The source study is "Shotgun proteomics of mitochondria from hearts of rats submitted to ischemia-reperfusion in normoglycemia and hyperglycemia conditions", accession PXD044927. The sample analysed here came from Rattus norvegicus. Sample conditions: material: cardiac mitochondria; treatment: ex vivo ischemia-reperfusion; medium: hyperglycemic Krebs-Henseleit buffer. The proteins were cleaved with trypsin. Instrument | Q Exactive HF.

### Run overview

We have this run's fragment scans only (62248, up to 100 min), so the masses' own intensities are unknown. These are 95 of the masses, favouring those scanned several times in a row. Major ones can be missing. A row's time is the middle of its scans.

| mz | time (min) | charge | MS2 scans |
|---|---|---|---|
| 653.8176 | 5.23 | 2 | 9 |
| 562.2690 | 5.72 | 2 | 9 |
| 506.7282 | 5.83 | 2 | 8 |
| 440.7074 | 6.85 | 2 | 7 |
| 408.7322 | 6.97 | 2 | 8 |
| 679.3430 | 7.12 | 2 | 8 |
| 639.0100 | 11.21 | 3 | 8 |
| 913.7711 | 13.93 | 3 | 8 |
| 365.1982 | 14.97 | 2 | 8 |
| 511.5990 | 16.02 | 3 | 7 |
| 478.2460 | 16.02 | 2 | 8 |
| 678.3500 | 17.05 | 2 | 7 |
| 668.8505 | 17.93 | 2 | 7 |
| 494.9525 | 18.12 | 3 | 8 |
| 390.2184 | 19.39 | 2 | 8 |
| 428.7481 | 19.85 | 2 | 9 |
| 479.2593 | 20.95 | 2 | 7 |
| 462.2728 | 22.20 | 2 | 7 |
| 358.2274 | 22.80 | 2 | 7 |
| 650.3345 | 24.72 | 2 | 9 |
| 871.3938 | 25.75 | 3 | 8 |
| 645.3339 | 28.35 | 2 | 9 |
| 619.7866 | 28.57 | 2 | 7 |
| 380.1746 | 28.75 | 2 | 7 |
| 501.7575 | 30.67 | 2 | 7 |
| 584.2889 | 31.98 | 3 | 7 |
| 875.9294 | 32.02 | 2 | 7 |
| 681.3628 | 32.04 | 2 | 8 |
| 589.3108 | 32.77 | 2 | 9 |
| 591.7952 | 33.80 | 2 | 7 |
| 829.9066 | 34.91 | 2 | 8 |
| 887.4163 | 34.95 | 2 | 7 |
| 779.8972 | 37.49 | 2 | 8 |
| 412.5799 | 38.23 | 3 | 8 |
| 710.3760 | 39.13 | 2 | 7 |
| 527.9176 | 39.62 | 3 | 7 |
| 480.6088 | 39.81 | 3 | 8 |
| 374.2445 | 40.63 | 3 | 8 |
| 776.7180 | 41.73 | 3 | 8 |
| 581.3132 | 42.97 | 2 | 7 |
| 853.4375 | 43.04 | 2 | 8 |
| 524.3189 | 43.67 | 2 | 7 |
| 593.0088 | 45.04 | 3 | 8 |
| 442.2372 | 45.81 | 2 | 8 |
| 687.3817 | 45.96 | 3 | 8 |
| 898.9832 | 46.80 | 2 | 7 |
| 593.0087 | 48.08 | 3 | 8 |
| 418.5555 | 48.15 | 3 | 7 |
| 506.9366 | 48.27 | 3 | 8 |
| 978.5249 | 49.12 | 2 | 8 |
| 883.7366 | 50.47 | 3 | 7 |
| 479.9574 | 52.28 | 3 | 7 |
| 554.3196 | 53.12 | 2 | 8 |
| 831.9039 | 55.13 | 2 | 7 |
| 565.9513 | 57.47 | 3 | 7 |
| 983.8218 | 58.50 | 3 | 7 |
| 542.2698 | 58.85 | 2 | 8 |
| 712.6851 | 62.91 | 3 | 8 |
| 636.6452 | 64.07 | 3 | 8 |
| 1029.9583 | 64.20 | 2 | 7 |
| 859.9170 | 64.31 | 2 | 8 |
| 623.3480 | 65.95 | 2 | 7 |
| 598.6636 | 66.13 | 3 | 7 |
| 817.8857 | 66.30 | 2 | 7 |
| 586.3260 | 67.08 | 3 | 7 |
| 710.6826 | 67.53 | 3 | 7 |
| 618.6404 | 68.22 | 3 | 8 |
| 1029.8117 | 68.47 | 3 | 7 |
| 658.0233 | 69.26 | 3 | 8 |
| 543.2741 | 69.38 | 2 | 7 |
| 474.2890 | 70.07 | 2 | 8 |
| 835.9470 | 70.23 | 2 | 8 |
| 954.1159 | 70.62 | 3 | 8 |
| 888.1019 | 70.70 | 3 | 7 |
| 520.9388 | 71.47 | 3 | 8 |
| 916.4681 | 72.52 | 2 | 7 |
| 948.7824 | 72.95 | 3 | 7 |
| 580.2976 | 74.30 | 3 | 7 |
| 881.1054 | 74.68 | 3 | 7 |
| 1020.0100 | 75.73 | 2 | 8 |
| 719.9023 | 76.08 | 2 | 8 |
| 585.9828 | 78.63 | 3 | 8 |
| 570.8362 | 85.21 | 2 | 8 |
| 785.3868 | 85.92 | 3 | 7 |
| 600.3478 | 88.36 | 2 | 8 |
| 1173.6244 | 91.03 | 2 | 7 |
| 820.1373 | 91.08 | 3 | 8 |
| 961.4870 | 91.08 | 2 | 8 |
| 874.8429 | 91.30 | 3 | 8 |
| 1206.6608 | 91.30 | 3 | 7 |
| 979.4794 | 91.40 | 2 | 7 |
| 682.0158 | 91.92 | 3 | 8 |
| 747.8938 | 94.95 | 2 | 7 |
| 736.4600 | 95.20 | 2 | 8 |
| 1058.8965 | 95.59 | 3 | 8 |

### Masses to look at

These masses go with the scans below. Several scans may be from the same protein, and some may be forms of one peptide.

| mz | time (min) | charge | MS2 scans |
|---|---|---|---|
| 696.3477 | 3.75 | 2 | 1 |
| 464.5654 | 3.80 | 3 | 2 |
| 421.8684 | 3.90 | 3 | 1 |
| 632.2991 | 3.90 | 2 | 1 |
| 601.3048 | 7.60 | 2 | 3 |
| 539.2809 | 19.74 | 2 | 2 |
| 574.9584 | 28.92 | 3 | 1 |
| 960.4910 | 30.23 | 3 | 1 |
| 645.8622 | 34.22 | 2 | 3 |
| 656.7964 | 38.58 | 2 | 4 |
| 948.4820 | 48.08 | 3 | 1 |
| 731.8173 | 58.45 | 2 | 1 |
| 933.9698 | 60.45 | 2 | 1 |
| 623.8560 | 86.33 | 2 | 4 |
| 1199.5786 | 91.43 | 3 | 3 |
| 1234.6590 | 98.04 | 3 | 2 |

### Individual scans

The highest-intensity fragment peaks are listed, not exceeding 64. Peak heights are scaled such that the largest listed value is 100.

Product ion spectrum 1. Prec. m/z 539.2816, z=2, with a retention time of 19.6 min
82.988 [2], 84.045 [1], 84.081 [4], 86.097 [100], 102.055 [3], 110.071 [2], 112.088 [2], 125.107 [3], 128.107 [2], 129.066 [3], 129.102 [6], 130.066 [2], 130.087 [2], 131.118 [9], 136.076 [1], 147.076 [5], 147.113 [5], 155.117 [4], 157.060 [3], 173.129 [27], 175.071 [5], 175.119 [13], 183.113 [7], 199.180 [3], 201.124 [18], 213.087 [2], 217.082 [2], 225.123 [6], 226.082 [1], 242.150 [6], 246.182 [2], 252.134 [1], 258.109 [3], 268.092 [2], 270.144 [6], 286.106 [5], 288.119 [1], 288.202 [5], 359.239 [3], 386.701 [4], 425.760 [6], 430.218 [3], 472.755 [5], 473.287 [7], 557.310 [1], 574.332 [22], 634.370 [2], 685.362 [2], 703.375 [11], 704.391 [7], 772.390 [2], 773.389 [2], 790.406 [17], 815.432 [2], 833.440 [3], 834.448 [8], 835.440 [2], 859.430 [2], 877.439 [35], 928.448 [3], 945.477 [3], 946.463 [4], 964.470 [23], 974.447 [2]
Candidates:
1. LSSSETNALR	99%
Protein: Carnitine O-palmitoyltransferase 1, muscle isoform (Cpt1b, Q63704)
Peaks accounted for: 84.045: E-H2O immonium, 86.097: L/I immonium, 102.055: E immonium, 112.088: R-NH3 immonium, 147.076: internal SS-CO, 157.060: internal SS-H2O, 173.129: a2, 175.071: internal SS, 175.119: y1, 183.113: b2-H2O, 201.124: b2, 217.082: internal SE, 270.144: b3-H2O, 288.202: y2, 359.239: y3, 386.701: y7-H2O²⁺, 430.218: y8-H2O²⁺, 473.287: y4, 557.310: y5-NH3, 574.332: y5, 685.362: y6-H2O, 703.375: y6, 772.390: y7-H2O, 790.406: y7, 859.430: y8-H2O, 877.439: y8, 946.463: y9-H2O, 964.470: y9

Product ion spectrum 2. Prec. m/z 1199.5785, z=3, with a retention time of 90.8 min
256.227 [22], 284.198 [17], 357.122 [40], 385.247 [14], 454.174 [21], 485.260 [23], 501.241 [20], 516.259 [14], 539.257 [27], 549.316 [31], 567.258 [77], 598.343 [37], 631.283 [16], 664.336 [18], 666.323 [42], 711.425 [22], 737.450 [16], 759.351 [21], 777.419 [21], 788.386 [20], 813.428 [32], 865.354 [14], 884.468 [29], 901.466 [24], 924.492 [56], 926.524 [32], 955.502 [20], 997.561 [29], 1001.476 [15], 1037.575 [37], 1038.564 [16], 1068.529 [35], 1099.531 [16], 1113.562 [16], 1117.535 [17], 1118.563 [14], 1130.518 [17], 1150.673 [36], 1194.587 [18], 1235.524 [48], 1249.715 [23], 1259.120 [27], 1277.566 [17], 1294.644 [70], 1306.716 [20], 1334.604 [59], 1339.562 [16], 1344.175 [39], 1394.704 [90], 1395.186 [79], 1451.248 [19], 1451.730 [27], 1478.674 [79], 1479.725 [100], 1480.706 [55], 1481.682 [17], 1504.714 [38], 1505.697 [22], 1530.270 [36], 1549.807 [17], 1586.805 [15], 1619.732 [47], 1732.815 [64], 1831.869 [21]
Candidates:
1. SPFLDEVLSEPWSLSTSQIPQFQIC(nem)MFDPK isolated at M+2	55%
2. anything else	45%
Protein: Carnitine O-palmitoyltransferase 1, muscle isoform (Cpt1b, Q63704), if the peptide is right
Peaks accounted for: 788.386: b7, 865.354: y6, 901.466: b8, 1099.531: b10-H2O, 1117.535: b10, 1478.674: y11

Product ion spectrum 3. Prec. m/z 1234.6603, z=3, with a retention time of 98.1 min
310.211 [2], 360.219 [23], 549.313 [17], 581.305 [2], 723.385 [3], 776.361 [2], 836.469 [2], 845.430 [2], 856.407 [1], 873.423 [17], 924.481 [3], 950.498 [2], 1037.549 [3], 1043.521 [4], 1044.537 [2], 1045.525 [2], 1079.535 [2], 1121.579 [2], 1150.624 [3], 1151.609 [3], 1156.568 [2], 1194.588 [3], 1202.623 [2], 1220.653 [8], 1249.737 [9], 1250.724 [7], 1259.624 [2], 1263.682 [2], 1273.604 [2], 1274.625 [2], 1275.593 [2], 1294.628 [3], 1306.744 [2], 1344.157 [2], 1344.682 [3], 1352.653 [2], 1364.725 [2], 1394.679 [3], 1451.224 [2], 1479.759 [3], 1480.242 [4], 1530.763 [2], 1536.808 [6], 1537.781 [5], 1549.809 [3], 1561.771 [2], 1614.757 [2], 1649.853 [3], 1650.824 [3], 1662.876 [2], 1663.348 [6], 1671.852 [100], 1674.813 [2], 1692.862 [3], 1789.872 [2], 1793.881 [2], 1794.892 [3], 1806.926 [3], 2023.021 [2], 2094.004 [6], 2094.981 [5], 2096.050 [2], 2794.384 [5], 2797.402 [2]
Candidates: unidentified

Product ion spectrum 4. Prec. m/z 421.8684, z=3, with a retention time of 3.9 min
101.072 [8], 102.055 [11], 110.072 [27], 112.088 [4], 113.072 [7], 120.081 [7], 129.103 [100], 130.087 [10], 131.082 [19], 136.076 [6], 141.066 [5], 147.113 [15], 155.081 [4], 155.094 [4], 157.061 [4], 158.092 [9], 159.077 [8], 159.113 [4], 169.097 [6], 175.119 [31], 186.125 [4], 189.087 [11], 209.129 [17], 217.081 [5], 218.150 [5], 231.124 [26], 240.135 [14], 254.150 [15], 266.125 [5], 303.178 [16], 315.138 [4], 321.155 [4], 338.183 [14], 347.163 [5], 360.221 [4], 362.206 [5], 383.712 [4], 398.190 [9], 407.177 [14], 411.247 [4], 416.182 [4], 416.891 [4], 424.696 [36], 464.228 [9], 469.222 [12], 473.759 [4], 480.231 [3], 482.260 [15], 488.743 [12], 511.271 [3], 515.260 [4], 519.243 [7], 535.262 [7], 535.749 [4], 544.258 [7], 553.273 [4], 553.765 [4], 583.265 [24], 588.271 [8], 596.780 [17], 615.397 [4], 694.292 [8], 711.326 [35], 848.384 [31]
Candidates:
1. ASEKHQNMYR	99%
Protein: Carnitine O-palmitoyltransferase 1, muscle isoform (Cpt1b, Q63704)
Peaks accounted for: 101.072: Q immonium, 102.055: E immonium, 110.072: H immonium, 112.088: R-NH3 immonium, 131.082: a2, 136.076: Y immonium, 141.066: b2-H2O, 158.092: y1-NH3, 159.077: b2, 175.119: y1, 189.087: internal SE-CO, 217.081: internal SE, 266.125: internal HQ, 321.155: y2-NH3, 338.183: y2, 398.190: b7²⁺, 416.182: y6-NH3²⁺, 424.696: y6²⁺, 469.222: y3, 480.231: y7-NH3²⁺, 488.743: y7²⁺, 535.262: b5-H2O, 544.258: y8-H2O²⁺, 553.273: b5, 583.265: y4, 588.271: y9-NH3²⁺, 596.780: y9²⁺, 694.292: y5-NH3, 711.326: y5, 848.384: y6

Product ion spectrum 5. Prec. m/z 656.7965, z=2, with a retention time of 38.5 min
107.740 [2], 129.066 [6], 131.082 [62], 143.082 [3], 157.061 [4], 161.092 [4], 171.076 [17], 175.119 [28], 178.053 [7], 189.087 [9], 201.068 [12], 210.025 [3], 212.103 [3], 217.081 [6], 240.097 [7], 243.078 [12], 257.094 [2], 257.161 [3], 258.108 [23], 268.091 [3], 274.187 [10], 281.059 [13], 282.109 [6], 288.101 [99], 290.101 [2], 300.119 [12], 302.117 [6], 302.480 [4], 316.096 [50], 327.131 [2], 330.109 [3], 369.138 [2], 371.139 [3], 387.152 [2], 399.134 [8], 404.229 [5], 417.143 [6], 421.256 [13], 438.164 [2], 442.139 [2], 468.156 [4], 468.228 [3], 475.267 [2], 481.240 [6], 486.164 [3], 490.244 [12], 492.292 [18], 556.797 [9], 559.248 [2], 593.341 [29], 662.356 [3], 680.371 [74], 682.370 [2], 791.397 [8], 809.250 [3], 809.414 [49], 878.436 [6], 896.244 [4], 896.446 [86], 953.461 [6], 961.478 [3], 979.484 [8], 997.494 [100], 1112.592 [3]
Candidates:
1. SC(nem)TSESTAFVR	99%
Protein: Carnitine O-palmitoyltransferase 1, muscle isoform (Cpt1b, Q63704)
Peaks accounted for: 161.092: internal TS-CO, 171.076: internal TS-H2O, 175.119: y1, 189.087: internal TS, 217.081: internal SE, 257.161: y2-NH3, 274.187: y2, 288.101: a2, 302.117: internal C(nem)T-CO, 316.096: b2, 330.109: internal C(nem)T, 399.134: b3-H2O, 404.229: y3-NH3, 417.143: b3, 421.256: y3, 475.267: y4-NH3, 486.164: b4-H2O, 490.244: y9-H2O²⁺, 492.292: y4, 593.341: y5, 662.356: y6-H2O, 680.371: y6, 791.397: y7-H2O, 809.414: y7, 878.436: y8-H2O, 896.446: y8, 979.484: y9-H2O, 997.494: y9

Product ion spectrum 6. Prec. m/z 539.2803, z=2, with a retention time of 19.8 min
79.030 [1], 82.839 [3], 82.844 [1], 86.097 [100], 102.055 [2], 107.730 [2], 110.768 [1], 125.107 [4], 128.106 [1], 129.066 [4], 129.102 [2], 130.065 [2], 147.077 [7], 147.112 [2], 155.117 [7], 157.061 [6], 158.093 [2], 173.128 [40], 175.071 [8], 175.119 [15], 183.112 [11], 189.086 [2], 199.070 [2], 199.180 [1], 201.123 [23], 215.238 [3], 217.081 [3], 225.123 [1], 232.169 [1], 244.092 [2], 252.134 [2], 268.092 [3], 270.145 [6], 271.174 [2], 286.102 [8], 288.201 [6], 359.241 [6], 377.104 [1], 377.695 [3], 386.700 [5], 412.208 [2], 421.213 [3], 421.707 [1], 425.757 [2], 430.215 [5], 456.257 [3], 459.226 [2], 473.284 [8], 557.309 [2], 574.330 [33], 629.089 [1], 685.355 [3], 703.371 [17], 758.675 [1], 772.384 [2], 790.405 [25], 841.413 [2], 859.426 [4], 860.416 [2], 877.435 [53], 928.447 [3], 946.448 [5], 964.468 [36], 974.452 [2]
Same precursor as scan 1 and at about the same time. Recurring here: scan 1's y2, y3, y4, y5, y6, y7, y8 and y9.
Candidates:
1. LSSSETNALR	99%
Protein: Carnitine O-palmitoyltransferase 1, muscle isoform (Cpt1b, Q63704)
Peaks accounted for: 86.097: L/I immonium, 102.055: E immonium, 147.077: internal SS-CO, 157.061: internal SS-H2O, 158.093: y1-NH3, 173.128: a2, 175.071: internal SS, 175.119: y1, 183.112: b2-H2O, 189.086: internal SE-CO, 199.070: internal SE-H2O, 201.123: b2, 217.081: internal SE, 270.145: b3-H2O, 271.174: y2-NH3, 288.201: y2, 359.241: y3, 386.700: y7-H2O²⁺, 430.215: y8-H2O²⁺, 456.257: y4-NH3, 473.284: y4, 557.309: y5-NH3, 574.330: y5, 685.355: y6-H2O, 703.371: y6, 790.405: y7, 859.426: y8-H2O, 860.416: y8-NH3, 877.435: y8, 964.468: y9

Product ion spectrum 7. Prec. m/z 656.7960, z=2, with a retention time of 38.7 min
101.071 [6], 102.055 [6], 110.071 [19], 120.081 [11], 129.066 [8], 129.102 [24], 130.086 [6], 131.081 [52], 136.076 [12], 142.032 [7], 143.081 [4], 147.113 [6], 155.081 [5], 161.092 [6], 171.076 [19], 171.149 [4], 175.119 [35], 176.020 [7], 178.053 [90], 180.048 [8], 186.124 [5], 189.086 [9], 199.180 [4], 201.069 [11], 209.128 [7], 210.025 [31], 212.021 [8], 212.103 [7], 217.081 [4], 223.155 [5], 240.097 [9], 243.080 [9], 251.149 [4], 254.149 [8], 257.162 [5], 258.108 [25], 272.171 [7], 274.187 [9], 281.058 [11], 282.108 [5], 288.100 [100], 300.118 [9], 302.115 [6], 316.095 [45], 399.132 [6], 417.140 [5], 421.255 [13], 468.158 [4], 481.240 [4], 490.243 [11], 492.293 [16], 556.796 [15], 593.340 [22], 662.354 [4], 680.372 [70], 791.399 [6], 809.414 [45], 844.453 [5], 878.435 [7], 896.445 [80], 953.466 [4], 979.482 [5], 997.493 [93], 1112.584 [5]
Same precursor as scan 5 and at about the same time. Recurring here: that scan's y2, y3, y4, y5, y6, y7, y8 and y9.
Candidates:
1. SC(nem)TSESTAFVR	99%
Protein: Carnitine O-palmitoyltransferase 1, muscle isoform (Cpt1b, Q63704)
Peaks accounted for: 102.055: E immonium, 120.081: F immonium, 161.092: internal TS-CO, 171.076: internal TS-H2O, 175.119: y1, 189.086: internal TS, 217.081: internal SE, 257.162: y2-NH3, 274.187: y2, 288.100: a2, 316.095: b2, 399.132: b3-H2O, 417.140: b3, 421.255: y3, 490.243: y9-H2O²⁺, 492.293: y4, 593.340: y5, 680.372: y6, 791.399: y7-H2O, 809.414: y7, 878.435: y8-H2O, 896.445: y8, 979.482: y9-H2O, 997.493: y9

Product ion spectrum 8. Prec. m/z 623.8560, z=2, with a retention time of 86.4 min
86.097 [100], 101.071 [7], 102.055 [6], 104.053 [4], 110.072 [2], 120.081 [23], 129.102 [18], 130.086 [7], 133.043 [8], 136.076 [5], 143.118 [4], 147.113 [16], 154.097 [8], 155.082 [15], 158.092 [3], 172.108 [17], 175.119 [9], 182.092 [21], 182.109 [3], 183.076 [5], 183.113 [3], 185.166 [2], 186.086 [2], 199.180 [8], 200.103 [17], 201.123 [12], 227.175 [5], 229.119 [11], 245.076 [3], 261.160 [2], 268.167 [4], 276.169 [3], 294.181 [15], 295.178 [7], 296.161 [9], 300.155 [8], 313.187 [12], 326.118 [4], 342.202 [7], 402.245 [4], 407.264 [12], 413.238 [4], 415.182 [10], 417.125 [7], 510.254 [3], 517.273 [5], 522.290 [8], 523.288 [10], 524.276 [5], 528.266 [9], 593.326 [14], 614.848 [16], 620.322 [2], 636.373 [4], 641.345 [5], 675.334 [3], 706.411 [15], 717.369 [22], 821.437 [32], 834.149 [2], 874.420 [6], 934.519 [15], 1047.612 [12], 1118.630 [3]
Candidates:
1. QALLDIADLFK	99%
Protein: Carnitine O-palmitoyltransferase 1, muscle isoform (Cpt1b, Q63704)
Peaks accounted for: 86.097: L/I immonium, 101.071: a1, 120.081: F immonium, 129.102: y1-H2O, 130.086: y1-NH3, 147.113: y1, 172.108: a2, 182.092: b2-H2O, 183.076: b2-NH3, 199.180: internal LL-CO, 200.103: b2, 201.123: internal LD-CO, 227.175: internal LL, 229.119: internal LD, 261.160: internal LF, 276.169: y2-H2O, 294.181: y2, 295.178: b3-H2O, 296.161: b3-NH3, 300.155: internal DIA, 313.187: b3, 342.202: internal LLD, 407.264: y3, 413.238: internal ALLD, 415.182: internal DIAD, 522.290: y4, 523.288: b5-H2O, 524.276: b5-NH3, 593.326: y5, 614.848: precursor-H2O²⁺, 636.373: b6-H2O, 706.411: y6, 821.437: y7, 934.519: y8, 1047.612: y9, 1118.630: y10

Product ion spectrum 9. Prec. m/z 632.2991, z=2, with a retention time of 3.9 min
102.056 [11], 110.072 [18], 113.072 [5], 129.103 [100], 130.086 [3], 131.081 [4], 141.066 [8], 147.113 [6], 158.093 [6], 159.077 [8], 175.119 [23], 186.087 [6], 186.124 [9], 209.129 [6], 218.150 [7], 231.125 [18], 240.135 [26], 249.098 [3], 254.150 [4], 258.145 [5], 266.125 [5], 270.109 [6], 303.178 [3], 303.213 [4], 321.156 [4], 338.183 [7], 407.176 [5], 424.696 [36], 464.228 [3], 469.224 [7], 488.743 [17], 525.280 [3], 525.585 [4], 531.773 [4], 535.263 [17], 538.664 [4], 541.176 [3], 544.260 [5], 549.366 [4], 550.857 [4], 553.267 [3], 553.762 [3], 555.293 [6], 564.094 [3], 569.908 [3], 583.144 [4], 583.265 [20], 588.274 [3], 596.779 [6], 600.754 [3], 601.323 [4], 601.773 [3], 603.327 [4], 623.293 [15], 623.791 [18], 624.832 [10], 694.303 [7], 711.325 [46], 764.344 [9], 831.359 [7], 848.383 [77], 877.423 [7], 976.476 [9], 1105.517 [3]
The same neutral mass as scan 4, in a different charge state and at about the same time. Recurring here: scan 4's y2, y3, y4, y5, y6, y6²⁺, y7²⁺ and y9²⁺.
Candidates:
1. ASEKHQNMYR	99%
Protein: Carnitine O-palmitoyltransferase 1, muscle isoform (Cpt1b, Q63704)
Peaks accounted for: 102.056: E immonium, 110.072: H immonium, 131.081: a2, 141.066: b2-H2O, 158.093: y1-NH3, 159.077: b2, 175.119: y1, 240.135: internal EK-H2O, 258.145: internal EK, 266.125: internal HQ, 270.109: b3-H2O, 321.156: y2-NH3, 338.183: y2, 424.696: y6²⁺, 469.224: y3, 488.743: y7²⁺, 525.280: a5, 535.263: b5-H2O, 544.260: y8-H2O²⁺, 553.267: b5, 583.265: y4, 588.274: y9-NH3²⁺, 596.779: y9²⁺, 623.293: precursor-H2O²⁺, 623.791: precursor-NH3²⁺, 694.303: y5-NH3, 711.325: y5, 831.359: y6-NH3, 848.383: y6, 976.476: y7, 1105.517: y8

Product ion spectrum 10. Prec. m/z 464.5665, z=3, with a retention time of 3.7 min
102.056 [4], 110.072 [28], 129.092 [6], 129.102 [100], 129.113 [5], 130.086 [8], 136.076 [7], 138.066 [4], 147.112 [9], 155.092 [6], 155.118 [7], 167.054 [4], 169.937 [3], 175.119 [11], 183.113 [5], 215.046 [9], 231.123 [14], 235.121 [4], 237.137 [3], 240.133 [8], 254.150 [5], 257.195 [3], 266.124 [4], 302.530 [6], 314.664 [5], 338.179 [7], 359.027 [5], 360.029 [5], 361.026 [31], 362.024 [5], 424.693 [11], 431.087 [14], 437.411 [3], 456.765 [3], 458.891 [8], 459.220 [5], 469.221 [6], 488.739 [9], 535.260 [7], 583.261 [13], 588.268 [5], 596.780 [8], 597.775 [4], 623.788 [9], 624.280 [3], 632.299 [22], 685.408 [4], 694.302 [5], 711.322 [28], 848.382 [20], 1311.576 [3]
Relative to scan 9, the neutral mass is about 128.09 Da heavier. Shared peaks include scan 9's y2, y3, y4, y5, y6, y6²⁺, y7²⁺ and y9²⁺.
Candidates:
1. KASEKHQNMYR	99%
Protein: Carnitine O-palmitoyltransferase 1, muscle isoform (Cpt1b, Q63704)
Peaks accounted for: 102.056: E immonium, 110.072: H immonium, 129.113: R immonium, 136.076: Y immonium, 175.119: y1, 183.113: b2-NH3, 338.179: y2, 424.693: y6²⁺, 458.891: precursor-NH3³⁺, 469.221: y3, 488.739: y7²⁺, 583.261: y4, 588.268: y9-NH3²⁺, 596.780: y9²⁺, 623.788: y10-NH3²⁺, 632.299: y10²⁺, 694.302: y5-NH3, 711.322: y5, 848.382: y6

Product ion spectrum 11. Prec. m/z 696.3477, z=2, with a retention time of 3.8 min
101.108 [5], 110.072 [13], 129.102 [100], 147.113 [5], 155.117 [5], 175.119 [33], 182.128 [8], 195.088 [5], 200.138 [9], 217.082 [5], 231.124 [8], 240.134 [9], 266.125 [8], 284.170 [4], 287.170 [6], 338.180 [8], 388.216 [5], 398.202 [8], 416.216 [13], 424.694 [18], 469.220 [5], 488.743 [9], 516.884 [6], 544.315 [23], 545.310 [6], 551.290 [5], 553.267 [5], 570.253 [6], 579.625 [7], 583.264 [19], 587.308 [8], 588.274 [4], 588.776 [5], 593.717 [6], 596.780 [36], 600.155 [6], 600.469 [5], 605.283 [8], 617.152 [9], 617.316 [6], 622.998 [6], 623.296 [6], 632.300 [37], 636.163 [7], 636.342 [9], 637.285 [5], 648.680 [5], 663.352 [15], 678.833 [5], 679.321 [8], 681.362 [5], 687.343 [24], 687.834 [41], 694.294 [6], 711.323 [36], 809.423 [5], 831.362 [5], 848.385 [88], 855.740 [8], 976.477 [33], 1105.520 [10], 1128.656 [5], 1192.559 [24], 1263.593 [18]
Same neutral mass as scan 10, at another charge and at about the same time. The peaks in common include that scan's y3, y4, y5, y6, y6²⁺, y7²⁺, y9²⁺ and y10²⁺.
Candidates:
1. KASEKHQNMYR	99%
Protein: Carnitine O-palmitoyltransferase 1, muscle isoform (Cpt1b, Q63704)
Peaks accounted for: 101.108: a1, 110.072: H immonium, 175.119: y1, 182.128: b2-H2O, 200.138: b2, 217.082: internal SE, 266.125: internal HQ, 287.170: b3, 338.180: y2, 388.216: a4, 398.202: b4-H2O, 416.216: b4, 424.694: y6²⁺, 469.220: y3, 488.743: y7²⁺, 544.315: b5, 553.267: y8²⁺, 583.264: y4, 588.274: y9-NH3²⁺, 588.776: y9-NH3²⁺+i, 596.780: y9²⁺, 623.296: y10-H2O²⁺, 632.300: y10²⁺, 663.352: b6-H2O, 681.362: b6, 687.343: precursor-H2O²⁺, 687.834: precursor-NH3²⁺, 694.294: y5-NH3, 711.323: y5, 809.423: b7, 831.362: y6-NH3, 848.385: y6, 976.477: y7, 1105.520: y8, 1192.559: y9, 1263.593: y10

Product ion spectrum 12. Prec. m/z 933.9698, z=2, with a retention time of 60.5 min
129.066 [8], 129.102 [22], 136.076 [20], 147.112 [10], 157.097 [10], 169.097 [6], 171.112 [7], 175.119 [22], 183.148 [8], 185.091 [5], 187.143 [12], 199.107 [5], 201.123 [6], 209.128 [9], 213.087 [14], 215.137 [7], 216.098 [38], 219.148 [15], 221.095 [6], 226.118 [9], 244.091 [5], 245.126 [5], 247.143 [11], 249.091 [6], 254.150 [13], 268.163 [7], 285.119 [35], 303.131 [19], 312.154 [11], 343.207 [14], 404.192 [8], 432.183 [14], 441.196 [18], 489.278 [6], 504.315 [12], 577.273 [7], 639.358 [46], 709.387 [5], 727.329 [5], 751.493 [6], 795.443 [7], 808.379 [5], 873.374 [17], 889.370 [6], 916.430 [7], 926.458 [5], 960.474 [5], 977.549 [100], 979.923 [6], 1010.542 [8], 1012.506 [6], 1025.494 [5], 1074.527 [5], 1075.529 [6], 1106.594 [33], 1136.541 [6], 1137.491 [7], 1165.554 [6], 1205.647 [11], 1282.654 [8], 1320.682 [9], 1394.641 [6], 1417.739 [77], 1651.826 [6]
Candidates:
1. SQSFPDVEPQLPQAPAR	99%
Protein: Tensin 1 (Tns1, A0A8I6A656)
Peaks accounted for: 169.097: internal AP, 175.119: y1, 185.091: internal PD-CO, 213.087: internal PD, 216.098: b2, 226.118: internal PQ, 245.126: internal FP, 285.119: b3-H2O, 303.131: b3, 312.154: internal PDV, 343.207: y3, 432.183: b4-H2O, 441.196: internal PDVE, 489.278: y9²⁺, 639.358: y6, 709.387: y13²⁺, 873.374: b8-NH3, 977.549: y9, 1106.594: y10, 1205.647: y11, 1320.682: y12, 1417.739: y13, 1651.826: y15

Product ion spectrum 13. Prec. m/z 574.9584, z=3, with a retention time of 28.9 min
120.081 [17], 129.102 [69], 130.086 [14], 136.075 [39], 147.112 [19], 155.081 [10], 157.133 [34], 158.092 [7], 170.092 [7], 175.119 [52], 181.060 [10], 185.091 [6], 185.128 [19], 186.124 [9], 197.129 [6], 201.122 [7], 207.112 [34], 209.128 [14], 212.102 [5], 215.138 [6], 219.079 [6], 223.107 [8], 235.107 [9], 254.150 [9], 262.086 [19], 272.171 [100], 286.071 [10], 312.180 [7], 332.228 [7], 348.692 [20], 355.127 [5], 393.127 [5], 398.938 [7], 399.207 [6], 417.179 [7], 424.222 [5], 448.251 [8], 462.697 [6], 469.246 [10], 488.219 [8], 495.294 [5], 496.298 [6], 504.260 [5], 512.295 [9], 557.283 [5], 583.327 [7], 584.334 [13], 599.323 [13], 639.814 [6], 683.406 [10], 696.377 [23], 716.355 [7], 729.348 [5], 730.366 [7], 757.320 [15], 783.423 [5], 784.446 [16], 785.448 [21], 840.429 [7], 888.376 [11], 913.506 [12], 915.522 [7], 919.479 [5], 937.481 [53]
Candidates:
1. AINPTM(ox)AAPGSPSLSHR	99%
Protein: Tensin 1 (Tns1, A0A8I6A656)
Peaks accounted for: 157.133: a2, 158.092: y1-NH3, 175.119: y1, 185.128: b2, 312.180: y2, 348.692: y6²⁺, 399.207: y3, 417.179: internal PTM(ox)A, 469.246: y9²⁺, 488.219: internal PTM(ox)AA, 512.295: y4, 599.323: y5, 696.377: y6, 840.429: y8, 919.479: y9-H2O, 937.481: y9

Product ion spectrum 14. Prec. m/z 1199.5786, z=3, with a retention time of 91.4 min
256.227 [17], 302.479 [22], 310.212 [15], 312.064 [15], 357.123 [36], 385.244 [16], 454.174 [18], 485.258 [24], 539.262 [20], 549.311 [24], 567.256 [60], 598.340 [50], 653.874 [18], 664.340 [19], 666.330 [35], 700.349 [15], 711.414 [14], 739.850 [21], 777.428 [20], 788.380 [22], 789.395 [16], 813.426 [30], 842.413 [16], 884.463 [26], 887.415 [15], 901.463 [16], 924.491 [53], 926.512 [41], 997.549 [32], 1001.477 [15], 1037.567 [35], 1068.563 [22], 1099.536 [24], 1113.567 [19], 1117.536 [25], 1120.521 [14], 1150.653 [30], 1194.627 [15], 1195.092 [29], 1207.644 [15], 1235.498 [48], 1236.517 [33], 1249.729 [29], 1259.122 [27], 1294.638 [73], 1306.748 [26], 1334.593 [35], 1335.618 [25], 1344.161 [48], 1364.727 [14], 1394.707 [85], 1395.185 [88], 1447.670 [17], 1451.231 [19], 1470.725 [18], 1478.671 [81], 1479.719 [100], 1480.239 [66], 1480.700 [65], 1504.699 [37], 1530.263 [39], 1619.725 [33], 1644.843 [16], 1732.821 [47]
Candidates:
1. SPFLDEVLSEPWSLSTSQIPQFQIC(nem)MFDPK isolated at M+2	55%
2. anything else	45%
Protein: Carnitine O-palmitoyltransferase 1, muscle isoform (Cpt1b, Q63704), if the peptide is right
Peaks accounted for: 788.380: b7, 901.463: b8, 1099.536: b10-H2O, 1117.536: b10, 1478.671: y11

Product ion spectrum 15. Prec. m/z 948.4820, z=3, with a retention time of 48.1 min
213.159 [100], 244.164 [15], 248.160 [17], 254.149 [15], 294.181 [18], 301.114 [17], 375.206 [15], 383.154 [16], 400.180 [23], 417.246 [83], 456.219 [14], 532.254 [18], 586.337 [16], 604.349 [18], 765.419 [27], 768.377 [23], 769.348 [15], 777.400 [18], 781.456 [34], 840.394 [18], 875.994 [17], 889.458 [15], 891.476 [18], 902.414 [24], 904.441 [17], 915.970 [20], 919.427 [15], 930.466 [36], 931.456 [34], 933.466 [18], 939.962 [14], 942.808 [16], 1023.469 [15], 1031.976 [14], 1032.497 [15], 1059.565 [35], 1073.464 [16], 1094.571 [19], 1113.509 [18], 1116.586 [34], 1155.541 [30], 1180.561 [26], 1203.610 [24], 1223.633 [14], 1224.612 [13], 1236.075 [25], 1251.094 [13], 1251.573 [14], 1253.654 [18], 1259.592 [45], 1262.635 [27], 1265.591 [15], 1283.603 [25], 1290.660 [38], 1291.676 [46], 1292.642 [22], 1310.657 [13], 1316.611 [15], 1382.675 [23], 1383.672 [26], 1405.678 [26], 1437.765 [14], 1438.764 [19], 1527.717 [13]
Candidates:
1. LVIPSRDPTDESKDSSGPANSTTDLLK	99%
Protein: Tensin 1 (Tns1, A0A8I6A656)
Peaks accounted for: 213.159: b2, 456.219: internal PSRD, 768.377: b14-H2O²⁺, 777.400: b14²⁺, 781.456: b7, 891.476: y8, 942.808: precursor-NH3³⁺, 1023.469: y20-NH3²⁺, 1031.976: y20²⁺, 1059.565: y10, 1094.571: b10, 1116.586: y11, 1203.610: y12, 1223.633: b11, 1236.075: b24²⁺, 1251.094: y24-NH3²⁺, 1259.592: y24²⁺, 1283.603: b25-H2O²⁺, 1290.660: y13, 1310.657: b12, 1405.678: y14, 1438.764: b13

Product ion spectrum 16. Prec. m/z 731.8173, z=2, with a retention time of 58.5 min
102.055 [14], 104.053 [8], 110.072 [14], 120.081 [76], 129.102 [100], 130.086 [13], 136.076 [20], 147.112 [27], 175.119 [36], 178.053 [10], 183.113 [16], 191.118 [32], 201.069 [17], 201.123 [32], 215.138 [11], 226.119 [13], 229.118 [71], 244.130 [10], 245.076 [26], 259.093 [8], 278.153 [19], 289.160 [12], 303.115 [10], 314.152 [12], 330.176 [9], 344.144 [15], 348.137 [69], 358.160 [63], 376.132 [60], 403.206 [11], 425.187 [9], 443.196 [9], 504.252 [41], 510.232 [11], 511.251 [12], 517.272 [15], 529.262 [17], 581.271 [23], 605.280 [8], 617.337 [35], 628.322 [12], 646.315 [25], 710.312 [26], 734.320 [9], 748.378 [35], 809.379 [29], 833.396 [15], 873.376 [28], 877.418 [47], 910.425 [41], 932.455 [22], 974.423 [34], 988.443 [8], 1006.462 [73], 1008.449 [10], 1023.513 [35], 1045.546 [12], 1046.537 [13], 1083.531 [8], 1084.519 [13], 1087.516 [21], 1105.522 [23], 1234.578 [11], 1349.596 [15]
Candidates:
1. FC(nem)LTYEASM(ox)TR	90%
Protein: Carnitine O-palmitoyltransferase 1, muscle isoform (Cpt1b, Q63704) (or a close relative)
Peaks accounted for: 102.055: E immonium, 104.053: M immonium, 120.081: F immonium, 136.076: Y immonium, 175.119: y1, 348.137: a2, 376.132: b2, 425.187: internal C(nem)LT-H2O, 443.196: internal C(nem)LT, 510.232: y4, 517.272: y5-CH4SO, 581.271: y5, 646.315: y6-CH4SO, 710.312: y6, 809.379: y7-CH4SO, 873.376: y7, 910.425: y8-CH4SO, 974.423: y8, 1023.513: y9-CH4SO, 1087.516: y9
Likely co-fragmented peptide: IDEVEEMLTNNR/2 at m/z 731.85, with 229.118: b2, 289.160: y2, 358.160: b3, 403.206: y3, 504.252: y4, 617.337: y5, 748.378: y6, 877.418: y7, 1006.462: y8, 1105.522: y9, 1234.578: y10, 1349.596: y11

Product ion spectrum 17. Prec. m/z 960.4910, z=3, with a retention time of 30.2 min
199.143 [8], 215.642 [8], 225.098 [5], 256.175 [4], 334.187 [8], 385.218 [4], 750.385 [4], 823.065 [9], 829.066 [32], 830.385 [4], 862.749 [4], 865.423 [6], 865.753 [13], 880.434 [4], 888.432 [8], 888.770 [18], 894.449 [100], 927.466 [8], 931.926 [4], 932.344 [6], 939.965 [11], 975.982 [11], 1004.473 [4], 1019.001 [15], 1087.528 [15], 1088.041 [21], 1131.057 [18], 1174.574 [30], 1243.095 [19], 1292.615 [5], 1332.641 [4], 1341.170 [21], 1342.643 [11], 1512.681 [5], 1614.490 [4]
Candidates:
1. VVPVHSSHSAPIRPSYSAQEGLGGYQR	90%
Protein: Tensin 1 (Tns1, A0A8I6A656)
Peaks accounted for: 199.143: b2, 334.187: internal PVH, 750.385: y7, 927.466: y26³⁺, 939.965: y17²⁺, 1019.001: y19²⁺, 1087.528: y20²⁺, 1131.057: y21²⁺, 1174.574: y22²⁺, 1243.095: y23²⁺, 1292.615: y24²⁺, 1332.641: y25-NH3²⁺, 1341.170: y25²⁺, 1512.681: y14

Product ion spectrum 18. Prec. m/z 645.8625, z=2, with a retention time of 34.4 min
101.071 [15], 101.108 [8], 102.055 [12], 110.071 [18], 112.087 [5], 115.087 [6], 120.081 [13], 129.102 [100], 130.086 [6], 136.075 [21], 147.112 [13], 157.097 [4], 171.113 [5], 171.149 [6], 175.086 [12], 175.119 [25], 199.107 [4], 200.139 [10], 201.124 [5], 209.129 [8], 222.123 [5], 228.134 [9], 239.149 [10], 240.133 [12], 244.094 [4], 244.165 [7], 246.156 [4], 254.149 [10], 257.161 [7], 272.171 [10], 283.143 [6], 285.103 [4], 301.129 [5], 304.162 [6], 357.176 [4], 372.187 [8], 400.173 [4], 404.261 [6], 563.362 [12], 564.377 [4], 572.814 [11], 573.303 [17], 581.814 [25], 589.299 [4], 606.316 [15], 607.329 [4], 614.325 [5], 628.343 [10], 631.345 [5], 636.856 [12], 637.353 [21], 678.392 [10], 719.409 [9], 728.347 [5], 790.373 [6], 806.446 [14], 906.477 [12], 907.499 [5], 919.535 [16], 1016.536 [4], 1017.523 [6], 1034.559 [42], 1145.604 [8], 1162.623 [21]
Candidates:
1. KQDLQDLFRK	99%
Protein: Carnitine O-palmitoyltransferase 1, muscle isoform (Cpt1b, Q63704)
Peaks accounted for: 101.071: Q immonium, 101.108: a1, 112.087: R-NH3 immonium, 120.081: F immonium, 129.102: y1-H2O, 130.086: y1-NH3, 147.112: y1, 239.149: b2-H2O, 240.133: b2-NH3, 244.094: internal QD, 257.161: b2, 357.176: internal QDL, 372.187: b3, 563.362: y4, 572.814: b9²⁺, 573.303: y9-NH3²⁺, 581.814: y9²⁺, 636.856: precursor-H2O²⁺, 637.353: precursor-NH3²⁺, 678.392: y5, 728.347: b6, 806.446: y6, 919.535: y7, 1017.523: y8-NH3, 1034.559: y8, 1145.604: y9-NH3, 1162.623: y9

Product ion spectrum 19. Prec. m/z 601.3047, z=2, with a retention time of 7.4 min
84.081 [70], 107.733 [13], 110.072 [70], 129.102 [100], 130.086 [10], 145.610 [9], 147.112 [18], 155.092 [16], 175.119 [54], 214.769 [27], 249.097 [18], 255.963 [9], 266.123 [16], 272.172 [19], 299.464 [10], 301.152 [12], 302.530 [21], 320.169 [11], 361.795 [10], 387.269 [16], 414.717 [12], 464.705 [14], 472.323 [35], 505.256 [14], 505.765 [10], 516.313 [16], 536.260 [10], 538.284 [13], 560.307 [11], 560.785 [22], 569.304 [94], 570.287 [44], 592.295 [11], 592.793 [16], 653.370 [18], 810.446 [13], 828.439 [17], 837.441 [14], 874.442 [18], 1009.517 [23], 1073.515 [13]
Candidates:
1. KGDM(ox)THELVR	99%
Protein: Tensin 1 (Tns1, A0A8I6A656)
Peaks accounted for: 84.081: K-NH3 immonium, 110.072: H immonium, 175.119: y1, 301.152: b3, 387.269: y3, 464.705: b8²⁺, 516.313: y4, 569.304: precursor-CH4SO²⁺, 592.295: precursor-H2O²⁺, 592.793: precursor-NH3²⁺, 653.370: y5, 1073.515: y9

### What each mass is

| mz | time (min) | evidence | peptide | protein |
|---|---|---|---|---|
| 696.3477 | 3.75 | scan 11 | KASEKHQNMYR | Cpt1b |
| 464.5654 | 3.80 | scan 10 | KASEKHQNMYR | Cpt1b |
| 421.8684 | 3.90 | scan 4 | ASEKHQNMYR | Cpt1b |
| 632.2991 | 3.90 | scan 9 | ASEKHQNMYR | Cpt1b |
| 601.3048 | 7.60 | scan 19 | KGDM(ox)THELVR | Tns1 |
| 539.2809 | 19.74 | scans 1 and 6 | LSSSETNALR | Cpt1b |
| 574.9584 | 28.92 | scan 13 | AINPTM(ox)AAPGSPSLSHR | Tns1 |
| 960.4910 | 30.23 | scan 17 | VVPVHSSHSAPIRPSYSAQEGLGGYQR | Tns1 |
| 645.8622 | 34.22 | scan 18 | KQDLQDLFRK | Cpt1b |
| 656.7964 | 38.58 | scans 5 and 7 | SC(nem)TSESTAFVR | Cpt1b |
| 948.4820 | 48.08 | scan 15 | LVIPSRDPTDESKDSSGPANSTTDLLK | Tns1 |
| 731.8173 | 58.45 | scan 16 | FC(nem)LTYEASM(ox)TR | Cpt1b (or a close relative) |
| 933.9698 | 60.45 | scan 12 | SQSFPDVEPQLPQAPAR | Tns1 |
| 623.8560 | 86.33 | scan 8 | QALLDIADLFK | Cpt1b |
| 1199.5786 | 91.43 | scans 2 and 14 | SPFLDEVLSEPWSLSTSQIPQFQIC(nem)MFDPK isolated at M+2 (uncertain) | Cpt1b, if the peptide is right |
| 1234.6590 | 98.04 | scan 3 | unlabelled | - |

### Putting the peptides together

- Scans 1, 4, 5, 6, 7, 8, 9, 10, 11, 16 and 18: 7 peptides of Carnitine O-palmitoyltransferase 1, muscle isoform (Cpt1b, Q63704). These scans cover residues 585-595, 607-617, 626-645, 740-749 and 756-766 of its 772 residues. 1 of the peptides could also come from a close relative. Scans 2 and 14 may belong here too.
- Scans 12, 13, 15, 17 and 19: 5 peptides of Tensin 1 (Tns1, A0A8I6A656). These scans cover residues 740-766, 792-808, 1379-1395, 1697-1706 and 1749-1775 of its 1916 residues.